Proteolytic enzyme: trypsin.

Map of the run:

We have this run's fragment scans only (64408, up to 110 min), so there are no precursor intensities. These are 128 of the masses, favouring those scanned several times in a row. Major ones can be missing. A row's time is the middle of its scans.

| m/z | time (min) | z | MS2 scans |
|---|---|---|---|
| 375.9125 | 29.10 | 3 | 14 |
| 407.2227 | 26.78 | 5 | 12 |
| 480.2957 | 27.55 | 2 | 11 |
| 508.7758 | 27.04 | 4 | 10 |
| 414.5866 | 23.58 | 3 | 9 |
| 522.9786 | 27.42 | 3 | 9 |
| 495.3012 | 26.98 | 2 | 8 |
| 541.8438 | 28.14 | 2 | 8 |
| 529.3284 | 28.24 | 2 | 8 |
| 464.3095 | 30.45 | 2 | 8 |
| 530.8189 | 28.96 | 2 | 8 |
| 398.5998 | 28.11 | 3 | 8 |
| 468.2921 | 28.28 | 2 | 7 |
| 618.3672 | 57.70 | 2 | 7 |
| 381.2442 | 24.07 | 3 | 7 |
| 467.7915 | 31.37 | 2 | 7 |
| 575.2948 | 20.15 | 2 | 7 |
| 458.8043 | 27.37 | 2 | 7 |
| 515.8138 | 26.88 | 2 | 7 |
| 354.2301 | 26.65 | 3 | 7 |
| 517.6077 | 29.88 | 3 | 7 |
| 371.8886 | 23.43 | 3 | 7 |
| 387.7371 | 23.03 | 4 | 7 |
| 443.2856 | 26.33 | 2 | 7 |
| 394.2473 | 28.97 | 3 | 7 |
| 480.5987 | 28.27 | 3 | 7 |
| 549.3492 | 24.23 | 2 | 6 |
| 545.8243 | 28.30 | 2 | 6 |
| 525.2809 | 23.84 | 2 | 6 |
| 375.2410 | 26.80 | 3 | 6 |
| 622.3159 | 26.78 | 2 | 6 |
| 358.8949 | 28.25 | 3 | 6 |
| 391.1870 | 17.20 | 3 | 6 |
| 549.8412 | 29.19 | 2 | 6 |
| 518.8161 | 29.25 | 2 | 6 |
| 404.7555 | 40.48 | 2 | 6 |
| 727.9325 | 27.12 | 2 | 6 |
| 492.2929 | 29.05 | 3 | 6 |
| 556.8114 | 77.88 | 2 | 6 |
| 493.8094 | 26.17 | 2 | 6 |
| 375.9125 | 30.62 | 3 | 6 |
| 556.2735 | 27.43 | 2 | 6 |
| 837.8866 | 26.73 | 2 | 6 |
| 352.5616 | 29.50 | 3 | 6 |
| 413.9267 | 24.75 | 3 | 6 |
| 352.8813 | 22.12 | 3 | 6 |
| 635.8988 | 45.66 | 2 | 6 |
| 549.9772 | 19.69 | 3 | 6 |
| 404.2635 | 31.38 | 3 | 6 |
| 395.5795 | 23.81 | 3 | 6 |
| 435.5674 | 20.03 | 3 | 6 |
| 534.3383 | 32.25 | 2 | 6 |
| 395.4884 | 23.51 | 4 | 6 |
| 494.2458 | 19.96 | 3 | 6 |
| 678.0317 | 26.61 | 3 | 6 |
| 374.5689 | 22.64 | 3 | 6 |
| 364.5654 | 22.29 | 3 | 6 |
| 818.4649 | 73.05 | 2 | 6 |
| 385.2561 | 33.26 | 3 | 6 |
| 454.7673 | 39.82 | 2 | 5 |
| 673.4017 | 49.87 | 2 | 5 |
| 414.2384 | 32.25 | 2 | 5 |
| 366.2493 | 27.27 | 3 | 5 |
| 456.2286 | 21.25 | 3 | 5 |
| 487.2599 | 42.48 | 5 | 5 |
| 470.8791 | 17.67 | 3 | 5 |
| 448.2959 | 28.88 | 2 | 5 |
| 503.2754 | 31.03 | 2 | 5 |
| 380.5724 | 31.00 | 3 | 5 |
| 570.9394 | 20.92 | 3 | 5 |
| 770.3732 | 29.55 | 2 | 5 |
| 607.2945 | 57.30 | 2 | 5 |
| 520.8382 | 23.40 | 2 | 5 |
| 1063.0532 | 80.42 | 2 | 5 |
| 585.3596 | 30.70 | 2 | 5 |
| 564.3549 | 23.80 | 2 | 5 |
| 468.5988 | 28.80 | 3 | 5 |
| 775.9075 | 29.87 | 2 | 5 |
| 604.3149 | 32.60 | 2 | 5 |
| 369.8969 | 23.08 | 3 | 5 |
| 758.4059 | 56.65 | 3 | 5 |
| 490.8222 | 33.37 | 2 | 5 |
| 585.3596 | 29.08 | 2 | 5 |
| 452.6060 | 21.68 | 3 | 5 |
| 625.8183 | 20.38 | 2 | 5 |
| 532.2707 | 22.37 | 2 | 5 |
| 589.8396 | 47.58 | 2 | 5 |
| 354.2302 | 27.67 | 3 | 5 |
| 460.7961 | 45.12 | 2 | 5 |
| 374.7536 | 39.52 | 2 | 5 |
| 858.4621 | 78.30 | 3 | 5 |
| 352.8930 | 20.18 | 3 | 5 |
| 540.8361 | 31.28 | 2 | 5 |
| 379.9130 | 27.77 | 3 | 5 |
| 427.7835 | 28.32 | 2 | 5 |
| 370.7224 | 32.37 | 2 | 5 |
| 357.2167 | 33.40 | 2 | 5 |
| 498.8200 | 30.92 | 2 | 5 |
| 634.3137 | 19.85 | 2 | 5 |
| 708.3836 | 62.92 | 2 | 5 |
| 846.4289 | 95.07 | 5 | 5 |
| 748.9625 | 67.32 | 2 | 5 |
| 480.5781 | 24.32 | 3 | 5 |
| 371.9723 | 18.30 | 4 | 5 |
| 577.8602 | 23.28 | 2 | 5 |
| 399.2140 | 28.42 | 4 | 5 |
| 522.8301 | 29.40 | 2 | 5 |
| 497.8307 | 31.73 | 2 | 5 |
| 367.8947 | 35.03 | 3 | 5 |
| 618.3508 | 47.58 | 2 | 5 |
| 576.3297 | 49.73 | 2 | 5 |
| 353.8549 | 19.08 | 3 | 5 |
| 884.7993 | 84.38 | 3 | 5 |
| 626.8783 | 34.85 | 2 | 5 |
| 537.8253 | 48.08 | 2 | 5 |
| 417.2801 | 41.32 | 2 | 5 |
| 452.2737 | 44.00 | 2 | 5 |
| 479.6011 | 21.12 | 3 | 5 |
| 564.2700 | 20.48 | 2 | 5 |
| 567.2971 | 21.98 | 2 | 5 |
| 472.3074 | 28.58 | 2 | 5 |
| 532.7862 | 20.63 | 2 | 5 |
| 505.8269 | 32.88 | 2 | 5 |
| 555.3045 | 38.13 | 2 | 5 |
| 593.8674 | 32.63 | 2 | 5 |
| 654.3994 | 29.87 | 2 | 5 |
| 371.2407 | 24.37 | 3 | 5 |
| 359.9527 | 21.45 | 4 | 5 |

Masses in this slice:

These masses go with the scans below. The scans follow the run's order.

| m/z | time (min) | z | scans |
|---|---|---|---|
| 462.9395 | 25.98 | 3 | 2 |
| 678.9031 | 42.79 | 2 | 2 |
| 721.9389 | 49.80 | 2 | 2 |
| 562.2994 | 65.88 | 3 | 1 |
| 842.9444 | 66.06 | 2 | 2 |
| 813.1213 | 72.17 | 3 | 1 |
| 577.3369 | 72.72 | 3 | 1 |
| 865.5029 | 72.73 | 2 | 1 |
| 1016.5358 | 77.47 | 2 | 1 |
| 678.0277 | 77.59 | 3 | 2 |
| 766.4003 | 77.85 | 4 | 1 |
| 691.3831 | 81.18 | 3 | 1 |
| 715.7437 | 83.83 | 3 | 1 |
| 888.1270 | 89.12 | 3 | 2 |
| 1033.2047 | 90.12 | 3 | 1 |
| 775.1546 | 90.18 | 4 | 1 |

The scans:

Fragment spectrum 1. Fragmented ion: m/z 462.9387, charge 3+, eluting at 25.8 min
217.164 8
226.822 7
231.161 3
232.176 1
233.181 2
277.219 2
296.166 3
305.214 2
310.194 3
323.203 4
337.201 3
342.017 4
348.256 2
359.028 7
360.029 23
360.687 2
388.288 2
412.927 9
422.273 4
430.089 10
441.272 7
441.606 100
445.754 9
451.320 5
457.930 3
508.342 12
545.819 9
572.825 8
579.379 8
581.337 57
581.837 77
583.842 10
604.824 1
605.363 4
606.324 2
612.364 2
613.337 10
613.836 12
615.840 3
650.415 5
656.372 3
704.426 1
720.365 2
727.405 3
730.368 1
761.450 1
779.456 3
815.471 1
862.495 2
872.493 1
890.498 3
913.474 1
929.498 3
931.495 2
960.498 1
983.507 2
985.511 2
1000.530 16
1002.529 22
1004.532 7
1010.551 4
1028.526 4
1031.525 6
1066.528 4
Peptide call: [TMTpro]-RM[Oxidation]EAAGK[TMTpro] - fairly high
Assigned peaks: {"b1²⁺": 231.161, "b2-NH3²⁺": 296.166, "intact tag": 305.214, "b3-NH3²⁺": 360.687, "parent-CH4SO³⁺": 441.606, "y1": 451.320, "y2": 508.342, "y3": 579.379, "y4": 650.415, "b3-NH3": 720.365, "y5-H2O": 761.450, "y5": 779.456, "b5-CH4SO": 815.471, "y6-CH4SO": 862.495, "b6-CH4SO": 872.493}

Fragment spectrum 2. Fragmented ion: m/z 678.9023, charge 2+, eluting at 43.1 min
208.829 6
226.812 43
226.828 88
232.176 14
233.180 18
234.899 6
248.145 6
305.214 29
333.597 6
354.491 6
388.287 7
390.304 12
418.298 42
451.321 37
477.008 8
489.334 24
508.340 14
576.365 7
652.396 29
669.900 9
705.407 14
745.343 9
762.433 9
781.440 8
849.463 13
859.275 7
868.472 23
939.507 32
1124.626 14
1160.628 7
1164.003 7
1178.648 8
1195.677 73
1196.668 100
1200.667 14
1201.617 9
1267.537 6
Peptide call: [TMTpro]-LASQ[Deamidated]GSGK[TMTpro] - high
Assigned peaks: {"intact tag": 305.214, "a1": 390.304, "b1": 418.298, "y1": 451.321, "b2": 489.334, "y2": 508.340, "b3": 576.365, "y4": 652.396, "parent-H2O²⁺": 669.900, "b4": 705.407, "b5": 762.433, "y5": 781.440, "b6": 849.463, "y6": 868.472, "y7": 939.507}

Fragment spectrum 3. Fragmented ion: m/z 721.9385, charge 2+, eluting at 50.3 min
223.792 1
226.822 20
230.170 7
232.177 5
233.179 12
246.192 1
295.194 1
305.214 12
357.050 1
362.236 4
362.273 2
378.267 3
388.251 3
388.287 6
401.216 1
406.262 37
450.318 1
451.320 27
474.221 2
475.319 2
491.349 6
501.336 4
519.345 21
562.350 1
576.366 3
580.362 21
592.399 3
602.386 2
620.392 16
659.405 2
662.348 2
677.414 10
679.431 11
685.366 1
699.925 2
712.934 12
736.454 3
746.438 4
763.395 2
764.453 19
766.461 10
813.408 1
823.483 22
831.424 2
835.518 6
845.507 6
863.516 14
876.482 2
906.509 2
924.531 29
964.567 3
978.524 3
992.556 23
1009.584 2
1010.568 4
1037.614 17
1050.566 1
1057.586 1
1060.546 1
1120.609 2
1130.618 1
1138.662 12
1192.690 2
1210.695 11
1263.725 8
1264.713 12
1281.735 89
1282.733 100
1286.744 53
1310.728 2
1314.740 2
Peptide call: [TMTpro]-TITGSVEK[TMTpro] - high
Assigned peaks: {"intact tag": 305.214, "a1": 378.267, "b1": 406.262, "y1": 451.320, "a2": 491.349, "b2-H2O": 501.336, "b2": 519.345, "y2-H2O": 562.350, "y2": 580.362, "a3": 592.399, "b3-H2O": 602.386, "b3": 620.392, "b4-H2O": 659.405, "b4": 677.414, "y3": 679.431, "parent-H2O²⁺": 712.934, "a5": 736.454, "b5-H2O": 746.438, "b5": 764.453, "y4": 766.461, "y5": 823.483, "a6": 835.518, "b6-H2O": 845.507, "b6": 863.516, "y6": 924.531, "a7": 964.567, "b7": 992.556, "y7": 1037.614}

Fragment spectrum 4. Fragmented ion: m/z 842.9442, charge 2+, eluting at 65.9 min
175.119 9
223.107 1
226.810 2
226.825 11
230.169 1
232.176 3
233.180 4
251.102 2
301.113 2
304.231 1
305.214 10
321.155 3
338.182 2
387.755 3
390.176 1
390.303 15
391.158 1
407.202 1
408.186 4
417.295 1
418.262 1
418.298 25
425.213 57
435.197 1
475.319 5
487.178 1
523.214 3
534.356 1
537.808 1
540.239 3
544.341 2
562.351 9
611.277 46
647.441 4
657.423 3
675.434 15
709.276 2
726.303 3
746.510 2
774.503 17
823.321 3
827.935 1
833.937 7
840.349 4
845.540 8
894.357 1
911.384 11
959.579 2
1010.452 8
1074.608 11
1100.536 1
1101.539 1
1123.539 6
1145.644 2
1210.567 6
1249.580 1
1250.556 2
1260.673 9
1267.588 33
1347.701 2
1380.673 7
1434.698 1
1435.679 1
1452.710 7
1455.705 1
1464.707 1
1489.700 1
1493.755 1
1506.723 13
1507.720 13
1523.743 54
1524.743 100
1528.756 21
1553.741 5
Peptide call: [TMTpro]-IGSLVANDADSYR - high
Assigned peaks: {"y1": 175.119, "internal SY-CO": 223.107, "internal SY": 251.102, "internal AND": 301.113, "intact tag": 305.214, "y2-NH3": 321.155, "y2": 338.182, "a1": 390.303, "y3-H2O": 407.202, "y3-NH3": 408.186, "b1": 418.298, "y3": 425.213, "b2": 475.319, "y4-NH3": 523.214, "a3": 534.356, "y4": 540.239, "b3-H2O": 544.341, "b3": 562.351, "y5": 611.277, "a4": 647.441, "b4-H2O": 657.423, "b4": 675.434, "y6-NH3": 709.276, "y6": 726.303, "a5": 746.510, "b5": 774.503, "y7-NH3": 823.321, "parent-H2O²⁺": 833.937, "y7": 840.349, "b6": 845.540, "y8-NH3": 894.357, "y8": 911.384, "b7": 959.579, "y9": 1010.452, "b8": 1074.608, "y10": 1123.539, "b9": 1145.644, "y11": 1210.567, "y12-H2O": 1249.580, "y12-NH3": 1250.556, "b10": 1260.673, "y12": 1267.588, "b11": 1347.701}

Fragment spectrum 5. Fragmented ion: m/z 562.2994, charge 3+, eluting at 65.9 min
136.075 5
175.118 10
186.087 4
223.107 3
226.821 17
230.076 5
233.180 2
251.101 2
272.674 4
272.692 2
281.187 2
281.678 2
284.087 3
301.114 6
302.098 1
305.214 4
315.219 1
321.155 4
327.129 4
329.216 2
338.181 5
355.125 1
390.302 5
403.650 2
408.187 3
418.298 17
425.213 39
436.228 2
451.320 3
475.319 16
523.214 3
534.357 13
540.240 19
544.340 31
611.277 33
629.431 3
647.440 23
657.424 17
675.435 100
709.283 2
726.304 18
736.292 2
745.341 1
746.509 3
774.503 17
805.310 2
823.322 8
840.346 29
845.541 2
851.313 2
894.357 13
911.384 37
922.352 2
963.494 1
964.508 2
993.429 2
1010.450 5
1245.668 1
The same neutral mass as scan 4, in a different charge state and at about the same time. The peaks in common include scan 4's y2, y3, y4, y5, y6, y7, y8 and y9.
Peptide call: [TMTpro]-IGSLVANDADSYR - high
Assigned peaks: {"Imm-Y": 136.075, "y1": 175.118, "internal AN": 186.087, "internal SY-CO": 223.107, "internal ND": 230.076, "internal SY": 251.101, "internal AND": 301.114, "internal DAD": 302.098, "intact tag": 305.214, "y2-NH3": 321.155, "y2": 338.181, "a1": 390.302, "y3-NH3": 408.187, "b1": 418.298, "y3": 425.213, "b2": 475.319, "y4-NH3": 523.214, "a3": 534.357, "y4": 540.240, "b3-H2O": 544.340, "y5": 611.277, "a4": 647.440, "b4-H2O": 657.424, "b4": 675.435, "y6-NH3": 709.283, "y6": 726.304, "a5": 746.509, "b5": 774.503, "y7-NH3": 823.322, "y7": 840.346, "b6": 845.541, "y8-NH3": 894.357, "y8": 911.384, "y9-NH3": 993.429, "y9": 1010.450}

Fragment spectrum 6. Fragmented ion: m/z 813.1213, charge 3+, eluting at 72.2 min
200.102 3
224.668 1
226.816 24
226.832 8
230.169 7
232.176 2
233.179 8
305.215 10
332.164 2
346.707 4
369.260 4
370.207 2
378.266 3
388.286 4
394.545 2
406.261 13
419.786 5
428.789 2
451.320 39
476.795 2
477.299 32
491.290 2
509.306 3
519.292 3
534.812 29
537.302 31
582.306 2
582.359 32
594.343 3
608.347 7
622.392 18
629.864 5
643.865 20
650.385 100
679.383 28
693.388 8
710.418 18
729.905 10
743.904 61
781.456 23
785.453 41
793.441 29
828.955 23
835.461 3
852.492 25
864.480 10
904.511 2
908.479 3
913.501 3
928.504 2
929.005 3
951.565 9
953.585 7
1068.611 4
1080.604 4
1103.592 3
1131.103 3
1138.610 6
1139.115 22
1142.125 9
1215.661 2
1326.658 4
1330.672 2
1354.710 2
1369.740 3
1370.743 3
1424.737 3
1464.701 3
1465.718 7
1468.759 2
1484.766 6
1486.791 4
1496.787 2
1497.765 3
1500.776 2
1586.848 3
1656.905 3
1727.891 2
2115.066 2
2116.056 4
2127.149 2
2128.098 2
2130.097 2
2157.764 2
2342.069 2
Peptide call: [TMTpro]-K[TMTpro]TN[Deamidated]DFAAEVAAQMK[TMTpro] - high
Assigned peaks: {"internal AQ": 200.102, "intact tag": 305.215, "b1²⁺": 369.260, "internal VAAQ": 370.207, "b2²⁺": 419.786, "y1": 451.320, "b3²⁺": 477.299, "b4²⁺": 534.812, "y2": 582.359, "b5²⁺": 608.347, "b6²⁺": 643.865, "b7²⁺": 679.383, "y3-NH3": 693.388, "y3": 710.418, "b8²⁺": 743.904, "y4": 781.456, "b9²⁺": 793.441, "b10²⁺": 828.955, "y5-NH3": 835.461, "y5": 852.492, "b11²⁺": 864.480, "b12²⁺": 928.504, "b12²⁺ isotope": 929.005, "y6": 951.565, "b3": 953.585, "b4": 1068.611, "y7": 1080.604, "y10": 1369.740, "y10 isotope": 1370.743, "y11": 1484.766, "b8": 1486.791, "b10": 1656.905}

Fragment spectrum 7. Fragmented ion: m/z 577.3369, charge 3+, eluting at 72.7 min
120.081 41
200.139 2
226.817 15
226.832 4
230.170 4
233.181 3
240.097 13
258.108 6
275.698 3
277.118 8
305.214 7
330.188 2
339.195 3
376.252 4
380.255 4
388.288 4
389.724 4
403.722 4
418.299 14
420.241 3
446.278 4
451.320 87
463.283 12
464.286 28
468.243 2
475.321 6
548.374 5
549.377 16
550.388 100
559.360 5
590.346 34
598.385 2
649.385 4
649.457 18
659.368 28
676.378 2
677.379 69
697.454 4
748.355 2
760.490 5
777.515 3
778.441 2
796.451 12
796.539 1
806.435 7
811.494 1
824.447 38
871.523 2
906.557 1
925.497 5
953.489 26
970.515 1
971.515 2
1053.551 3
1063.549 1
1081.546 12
Peptide call: [TMTpro]-LGDSFEQVVK[TMTpro] - high
Assigned peaks: {"Imm-F": 120.081, "internal EQ-H2O": 240.097, "internal EQ": 258.108, "y2²⁺": 275.698, "internal FE": 277.118, "intact tag": 305.214, "b1": 418.299, "y1": 451.320, "b2": 475.321, "y2": 550.388, "b3": 590.346, "a4": 649.385, "y3": 649.457, "b4-H2O": 659.368, "b4": 677.379, "y4-NH3": 760.490, "y4": 777.515, "a5": 796.451, "b5-H2O": 806.435, "b5": 824.447, "y5": 906.557, "a6": 925.497, "b6": 953.489, "a7": 1053.551, "b7": 1081.546}

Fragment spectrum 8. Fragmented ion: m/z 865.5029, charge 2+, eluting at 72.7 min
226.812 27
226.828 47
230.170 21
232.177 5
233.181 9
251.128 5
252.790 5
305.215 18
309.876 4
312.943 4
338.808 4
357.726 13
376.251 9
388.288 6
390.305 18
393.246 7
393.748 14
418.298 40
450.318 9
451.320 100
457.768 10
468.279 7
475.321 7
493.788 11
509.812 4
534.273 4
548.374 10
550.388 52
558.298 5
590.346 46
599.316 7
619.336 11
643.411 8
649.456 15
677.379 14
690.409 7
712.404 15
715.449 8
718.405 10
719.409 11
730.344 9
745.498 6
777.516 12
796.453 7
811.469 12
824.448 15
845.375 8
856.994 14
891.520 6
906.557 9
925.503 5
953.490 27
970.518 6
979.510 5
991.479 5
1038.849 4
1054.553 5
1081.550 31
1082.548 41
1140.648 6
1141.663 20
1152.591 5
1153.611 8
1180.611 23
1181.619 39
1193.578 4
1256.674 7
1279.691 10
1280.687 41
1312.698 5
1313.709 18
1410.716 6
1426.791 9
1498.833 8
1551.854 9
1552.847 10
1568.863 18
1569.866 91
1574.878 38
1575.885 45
The same neutral mass as scan 7, at another charge and at about the same time. Recurring here: scan 7's b5, b6, b7, y1, y2, y3, y4 and y5.
Peptide call: [TMTpro]-LGDSFEQVVK[TMTpro] - high
Assigned peaks: {"intact tag": 305.215, "a1": 390.305, "b1": 418.298, "y1": 451.320, "b2": 475.321, "y2": 550.388, "b3": 590.346, "y8-H2O²⁺": 619.336, "y3": 649.456, "b4": 677.379, "y4": 777.516, "a5": 796.453, "b5": 824.448, "parent-NH3²⁺": 856.994, "y5": 906.557, "b6": 953.490, "b7": 1081.550, "b7 isotope": 1082.548, "y7": 1140.648, "b8": 1180.611, "b9": 1279.691, "y9": 1312.698}

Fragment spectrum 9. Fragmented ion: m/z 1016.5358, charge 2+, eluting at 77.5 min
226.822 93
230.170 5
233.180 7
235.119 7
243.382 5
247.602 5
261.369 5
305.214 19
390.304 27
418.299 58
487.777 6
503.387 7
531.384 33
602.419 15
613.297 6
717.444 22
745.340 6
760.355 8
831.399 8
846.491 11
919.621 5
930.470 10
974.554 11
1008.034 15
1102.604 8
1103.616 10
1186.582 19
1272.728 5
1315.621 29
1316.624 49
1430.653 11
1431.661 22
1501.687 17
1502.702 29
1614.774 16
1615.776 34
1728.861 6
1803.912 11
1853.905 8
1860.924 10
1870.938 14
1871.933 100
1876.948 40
Peptide call: [TMTpro]-LLADEGAQVAFTYSSR - high
Assigned peaks: {"intact tag": 305.214, "a1": 390.304, "b1": 418.299, "a2": 503.387, "b2": 531.384, "b3": 602.419, "y5": 613.297, "b4": 717.444, "y6": 760.355, "y7": 831.399, "b5": 846.491, "y8": 930.470, "b7": 974.554, "parent-NH3²⁺": 1008.034, "b8": 1102.604, "b8 isotope": 1103.616, "y11": 1186.582, "b10": 1272.728, "y12": 1315.621, "y13": 1430.653, "y14": 1501.687, "y14 isotope": 1502.702, "y15": 1614.774}

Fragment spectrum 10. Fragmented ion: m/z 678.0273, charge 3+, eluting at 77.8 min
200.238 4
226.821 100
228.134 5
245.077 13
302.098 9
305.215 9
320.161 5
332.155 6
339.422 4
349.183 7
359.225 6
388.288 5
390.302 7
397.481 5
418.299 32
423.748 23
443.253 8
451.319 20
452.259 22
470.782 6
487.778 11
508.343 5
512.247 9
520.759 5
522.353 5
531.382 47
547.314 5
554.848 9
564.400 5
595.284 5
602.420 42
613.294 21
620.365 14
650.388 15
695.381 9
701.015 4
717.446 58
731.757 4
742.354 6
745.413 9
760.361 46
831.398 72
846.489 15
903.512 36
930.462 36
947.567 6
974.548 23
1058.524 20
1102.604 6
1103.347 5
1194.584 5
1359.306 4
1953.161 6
The same neutral mass as scan 9, at another charge and at about the same time. Recurring here: that scan's b4, b5, b7, b8, y5, y6, y7 and y8.
Peptide call: [TMTpro]-LLADEGAQVAFTYSSR - high
Assigned peaks: {"internal QV": 228.134, "internal DE": 245.077, "internal DEG": 302.098, "intact tag": 305.215, "internal AFT": 320.161, "y3-NH3": 332.155, "y3": 349.183, "a1": 390.302, "b1": 418.299, "y4": 512.247, "y9-H2O²⁺": 520.759, "b2": 531.382, "y5-H2O": 595.284, "b3": 602.420, "y5": 613.294, "b4": 717.446, "y6-H2O": 742.354, "y6": 760.361, "y7": 831.398, "b5": 846.489, "b6": 903.512, "y8": 930.462, "b7": 974.548, "y9": 1058.524, "b8": 1102.604}

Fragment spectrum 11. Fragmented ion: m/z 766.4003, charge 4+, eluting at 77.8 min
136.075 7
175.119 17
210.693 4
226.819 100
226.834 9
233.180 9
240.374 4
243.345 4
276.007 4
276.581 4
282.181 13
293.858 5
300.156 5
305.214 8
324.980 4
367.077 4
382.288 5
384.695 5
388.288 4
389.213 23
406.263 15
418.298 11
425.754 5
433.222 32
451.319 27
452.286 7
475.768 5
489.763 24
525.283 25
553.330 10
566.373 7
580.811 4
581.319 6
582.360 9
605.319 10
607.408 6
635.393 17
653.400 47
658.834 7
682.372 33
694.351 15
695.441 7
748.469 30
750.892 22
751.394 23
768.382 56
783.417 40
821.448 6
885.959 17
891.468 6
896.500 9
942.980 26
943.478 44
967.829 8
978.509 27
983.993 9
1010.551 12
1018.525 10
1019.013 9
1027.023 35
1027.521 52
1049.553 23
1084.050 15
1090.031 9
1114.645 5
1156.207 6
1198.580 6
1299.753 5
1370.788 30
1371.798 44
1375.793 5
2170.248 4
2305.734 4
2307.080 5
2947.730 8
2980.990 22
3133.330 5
Peptide call: [TMTpro]-TFETINPANGNVLATVQAAGREDVDR - high
Assigned peaks: {"y1": 175.119, "intact tag": 305.214, "y3": 389.213, "b1": 406.263, "b2": 553.330, "y12²⁺": 658.834, "b3": 682.372, "y13²⁺": 694.351, "y14²⁺": 750.892, "y14²⁺ isotope": 751.394, "b4": 783.417, "y17²⁺": 885.959, "b5": 896.500, "y18²⁺": 942.980, "y18²⁺ isotope": 943.478, "y19²⁺": 978.509, "b6": 1010.551, "y20-NH3²⁺": 1018.525, "y20²⁺": 1027.023, "y20²⁺ isotope": 1027.521, "y21²⁺": 1084.050, "y11-NH3": 1198.580}

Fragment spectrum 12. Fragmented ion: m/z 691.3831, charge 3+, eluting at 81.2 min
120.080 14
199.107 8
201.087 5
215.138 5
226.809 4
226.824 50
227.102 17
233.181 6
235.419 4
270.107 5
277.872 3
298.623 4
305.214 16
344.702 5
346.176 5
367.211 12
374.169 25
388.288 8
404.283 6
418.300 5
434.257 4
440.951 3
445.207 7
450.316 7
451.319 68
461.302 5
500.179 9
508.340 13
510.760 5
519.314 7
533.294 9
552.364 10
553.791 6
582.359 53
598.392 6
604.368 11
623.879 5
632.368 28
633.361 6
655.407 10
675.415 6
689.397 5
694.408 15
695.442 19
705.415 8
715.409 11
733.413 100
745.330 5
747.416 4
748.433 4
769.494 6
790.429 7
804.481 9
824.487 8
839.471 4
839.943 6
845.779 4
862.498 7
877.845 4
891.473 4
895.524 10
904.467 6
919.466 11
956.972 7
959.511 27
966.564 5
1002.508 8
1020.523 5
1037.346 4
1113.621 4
Peptide call: [TMTpro]-NNVTPEFAAELMK[TMTpro] - high
Assigned peaks: {"Imm-F": 120.080, "internal TP": 199.107, "internal AE": 201.087, "internal PE": 227.102, "intact tag": 305.214, "internal PEF": 374.169, "internal PEFA": 445.207, "y1": 451.319, "b2": 533.294, "y2": 582.359, "a3": 604.368, "b3": 632.368, "y3": 695.442, "a4": 705.415, "b4-H2O": 715.409, "b4": 733.413, "y4": 824.487, "y5": 895.524, "b6": 959.511, "y6": 966.564, "y7": 1113.621}

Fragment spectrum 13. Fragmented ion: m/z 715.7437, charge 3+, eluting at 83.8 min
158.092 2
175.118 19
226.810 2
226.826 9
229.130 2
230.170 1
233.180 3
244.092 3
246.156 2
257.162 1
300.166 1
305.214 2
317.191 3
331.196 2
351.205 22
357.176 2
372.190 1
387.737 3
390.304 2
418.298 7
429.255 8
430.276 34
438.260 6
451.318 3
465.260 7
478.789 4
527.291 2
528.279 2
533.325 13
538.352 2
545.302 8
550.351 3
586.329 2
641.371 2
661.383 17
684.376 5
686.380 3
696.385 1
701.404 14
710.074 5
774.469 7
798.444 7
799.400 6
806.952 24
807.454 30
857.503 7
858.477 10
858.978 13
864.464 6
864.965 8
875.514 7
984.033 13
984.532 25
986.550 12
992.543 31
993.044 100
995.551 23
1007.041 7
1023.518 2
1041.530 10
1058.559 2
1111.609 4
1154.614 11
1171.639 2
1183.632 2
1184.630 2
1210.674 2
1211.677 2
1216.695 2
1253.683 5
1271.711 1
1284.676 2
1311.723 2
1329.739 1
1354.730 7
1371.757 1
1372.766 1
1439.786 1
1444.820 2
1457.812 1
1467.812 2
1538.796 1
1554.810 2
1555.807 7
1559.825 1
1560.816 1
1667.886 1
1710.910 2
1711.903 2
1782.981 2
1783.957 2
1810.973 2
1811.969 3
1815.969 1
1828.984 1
Peptide call: [TMTpro]-LDQLTVIELDRDLAAR - high
Assigned peaks: {"y1-NH3": 158.092, "y1": 175.118, "y2-NH3": 229.130, "internal DQ": 244.092, "y2": 246.156, "y3-NH3": 300.166, "intact tag": 305.214, "y3": 317.191, "y6²⁺": 351.205, "internal DQL": 357.176, "a1": 390.304, "b1": 418.298, "y4": 430.276, "y8²⁺": 465.260, "y5-H2O": 527.291, "y5-NH3": 528.279, "b2": 533.325, "y5": 545.302, "y10²⁺": 586.329, "b3": 661.383, "y6-NH3": 684.376, "y12²⁺": 686.380, "y6": 701.404, "parent-NH3³⁺": 710.074, "b4": 774.469, "y14-NH3²⁺": 798.444, "y7-NH3": 799.400, "y14²⁺": 806.952, "y14²⁺ isotope": 807.454, "b5-H2O": 857.503, "b12²⁺": 858.477, "b12²⁺ isotope": 858.978, "y15²⁺": 864.464, "y15²⁺ isotope": 864.965, "b5": 875.514, "y9-NH3": 1041.530, "y9": 1058.559, "y10-NH3": 1154.614, "y10": 1171.639, "y11-NH3": 1253.683, "y12-NH3": 1354.730, "y12": 1371.757, "y12 isotope": 1372.766, "b10": 1444.820, "y13-NH3": 1467.812, "y15-NH3": 1710.910, "y15-NH3 isotope": 1711.903}

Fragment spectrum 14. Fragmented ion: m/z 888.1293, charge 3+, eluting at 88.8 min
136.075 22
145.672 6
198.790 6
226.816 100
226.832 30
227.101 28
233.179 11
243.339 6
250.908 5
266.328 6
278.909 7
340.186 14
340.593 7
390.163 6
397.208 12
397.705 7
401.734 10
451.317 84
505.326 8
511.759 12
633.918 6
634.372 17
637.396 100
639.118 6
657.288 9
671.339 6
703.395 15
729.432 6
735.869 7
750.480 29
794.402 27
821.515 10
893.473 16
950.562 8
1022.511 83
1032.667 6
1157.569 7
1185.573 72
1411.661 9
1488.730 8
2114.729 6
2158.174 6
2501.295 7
Peptide call: [TMTpro]-SLEC[Carbamidomethyl]VEYPELGMEAIWK[TMTpro] - high
Assigned peaks: {"Imm-Y": 136.075, "internal PE": 227.101, "internal PEL": 340.186, "internal EYP": 390.163, "internal PELG": 397.208, "y1": 451.317, "b2": 505.326, "b3": 634.372, "y2": 637.396, "internal PELGME": 657.288, "y3": 750.480, "b4": 794.402, "y4": 821.515, "b5": 893.473, "y5": 950.562, "b6": 1022.511, "b7": 1185.573, "b9": 1411.661}

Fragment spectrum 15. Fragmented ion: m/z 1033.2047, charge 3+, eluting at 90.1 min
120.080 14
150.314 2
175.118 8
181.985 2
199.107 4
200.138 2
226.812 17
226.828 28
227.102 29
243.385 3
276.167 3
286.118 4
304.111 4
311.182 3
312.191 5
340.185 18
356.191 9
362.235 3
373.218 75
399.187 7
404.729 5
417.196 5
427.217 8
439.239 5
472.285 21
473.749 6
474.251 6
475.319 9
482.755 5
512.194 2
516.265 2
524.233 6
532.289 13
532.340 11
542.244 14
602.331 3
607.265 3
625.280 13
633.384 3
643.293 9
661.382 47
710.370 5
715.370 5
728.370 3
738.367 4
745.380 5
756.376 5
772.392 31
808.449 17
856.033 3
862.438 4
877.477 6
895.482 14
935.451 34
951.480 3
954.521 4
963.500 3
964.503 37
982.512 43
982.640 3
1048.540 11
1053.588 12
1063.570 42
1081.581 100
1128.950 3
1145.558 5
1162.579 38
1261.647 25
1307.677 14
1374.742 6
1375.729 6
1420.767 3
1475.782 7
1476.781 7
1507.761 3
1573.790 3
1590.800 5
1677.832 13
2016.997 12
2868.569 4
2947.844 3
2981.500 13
Peptide call: [TMTpro]-GLGEFSSVPEISDTLVNLYGNEVPTR - high
Assigned peaks: {"Imm-F": 120.080, "y1": 175.118, "internal PT": 199.107, "internal PE": 227.102, "y2": 276.167, "internal SDT": 304.111, "internal PEI": 340.185, "y3-NH3": 356.191, "b1": 362.235, "y3": 373.218, "internal ISDT": 417.196, "internal PEIS": 427.217, "y4": 472.285, "b2": 475.319, "b3": 532.340, "internal PEISD": 542.244, "a4": 633.384, "internal PEISDT": 643.293, "b4": 661.382, "y6": 715.370, "y7": 772.392, "b5": 808.449, "b6-H2O": 877.477, "b6": 895.482, "y8": 935.451, "y17-H2O²⁺": 951.480, "a7": 954.521, "b7-H2O": 964.503, "b7": 982.512, "y9": 1048.540, "a8": 1053.588, "b8-H2O": 1063.570, "b8": 1081.581, "y10-NH3": 1145.558, "y10": 1162.579, "y11": 1261.647, "b10": 1307.677, "y12": 1374.742, "b11": 1420.767, "y13": 1475.782, "y13 isotope": 1476.781, "y14-NH3": 1573.790, "y14": 1590.800, "y15": 1677.832}

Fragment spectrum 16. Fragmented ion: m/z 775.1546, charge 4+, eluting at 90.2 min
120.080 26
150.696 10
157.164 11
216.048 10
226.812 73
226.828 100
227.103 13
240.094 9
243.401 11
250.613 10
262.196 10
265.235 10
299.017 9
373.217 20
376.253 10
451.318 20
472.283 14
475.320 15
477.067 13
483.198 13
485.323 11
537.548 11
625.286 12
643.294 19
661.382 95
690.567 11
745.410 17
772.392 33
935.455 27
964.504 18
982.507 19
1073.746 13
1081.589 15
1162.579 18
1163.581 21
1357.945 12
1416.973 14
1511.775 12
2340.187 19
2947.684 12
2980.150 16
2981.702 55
Same neutral mass as scan 15, at another charge and at about the same time. Shared peaks include that scan's b4, b7, b8, y3, y4, y7, y8 and y10.
Peptide call: [TMTpro]-GLGEFSSVPEISDTLVNLYGNEVPTR - fairly high
Assigned peaks: {"Imm-F": 120.080, "y3": 373.217, "y4": 472.283, "b2": 475.320, "internal PEISDT": 643.294, "b4": 661.382, "y7": 772.392, "y8": 935.455, "b7-H2O": 964.504, "b7": 982.507, "b8": 1081.589, "y10": 1162.579, "y10 isotope": 1163.581}

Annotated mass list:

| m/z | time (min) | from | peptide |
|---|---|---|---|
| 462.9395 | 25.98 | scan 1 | [TMTpro]-RM[Oxidation]EAAGK[TMTpro] |
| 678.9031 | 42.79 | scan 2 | [TMTpro]-LASQ[Deamidated]GSGK[TMTpro] |
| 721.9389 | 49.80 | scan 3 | [TMTpro]-TITGSVEK[TMTpro] |
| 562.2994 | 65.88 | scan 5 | [TMTpro]-IGSLVANDADSYR |
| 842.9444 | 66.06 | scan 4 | [TMTpro]-IGSLVANDADSYR |
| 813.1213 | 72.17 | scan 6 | [TMTpro]-K[TMTpro]TN[Deamidated]DFAAEVAAQMK[TMTpro] |
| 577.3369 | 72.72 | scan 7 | [TMTpro]-LGDSFEQVVK[TMTpro] |
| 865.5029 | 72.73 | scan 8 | [TMTpro]-LGDSFEQVVK[TMTpro] |
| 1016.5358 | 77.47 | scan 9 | [TMTpro]-LLADEGAQVAFTYSSR |
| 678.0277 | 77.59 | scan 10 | [TMTpro]-LLADEGAQVAFTYSSR |
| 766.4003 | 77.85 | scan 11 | [TMTpro]-TFETINPANGNVLATVQAAGREDVDR |
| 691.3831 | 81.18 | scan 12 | [TMTpro]-NNVTPEFAAELMK[TMTpro] |
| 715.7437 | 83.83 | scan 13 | [TMTpro]-LDQLTVIELDRDLAAR |
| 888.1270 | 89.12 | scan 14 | [TMTpro]-SLEC[Carbamidomethyl]VEYPELGMEAIWK[TMTpro] |
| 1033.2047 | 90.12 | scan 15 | [TMTpro]-GLGEFSSVPEISDTLVNLYGNEVPTR |
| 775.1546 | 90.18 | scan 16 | [TMTpro]-GLGEFSSVPEISDTLVNLYGNEVPTR |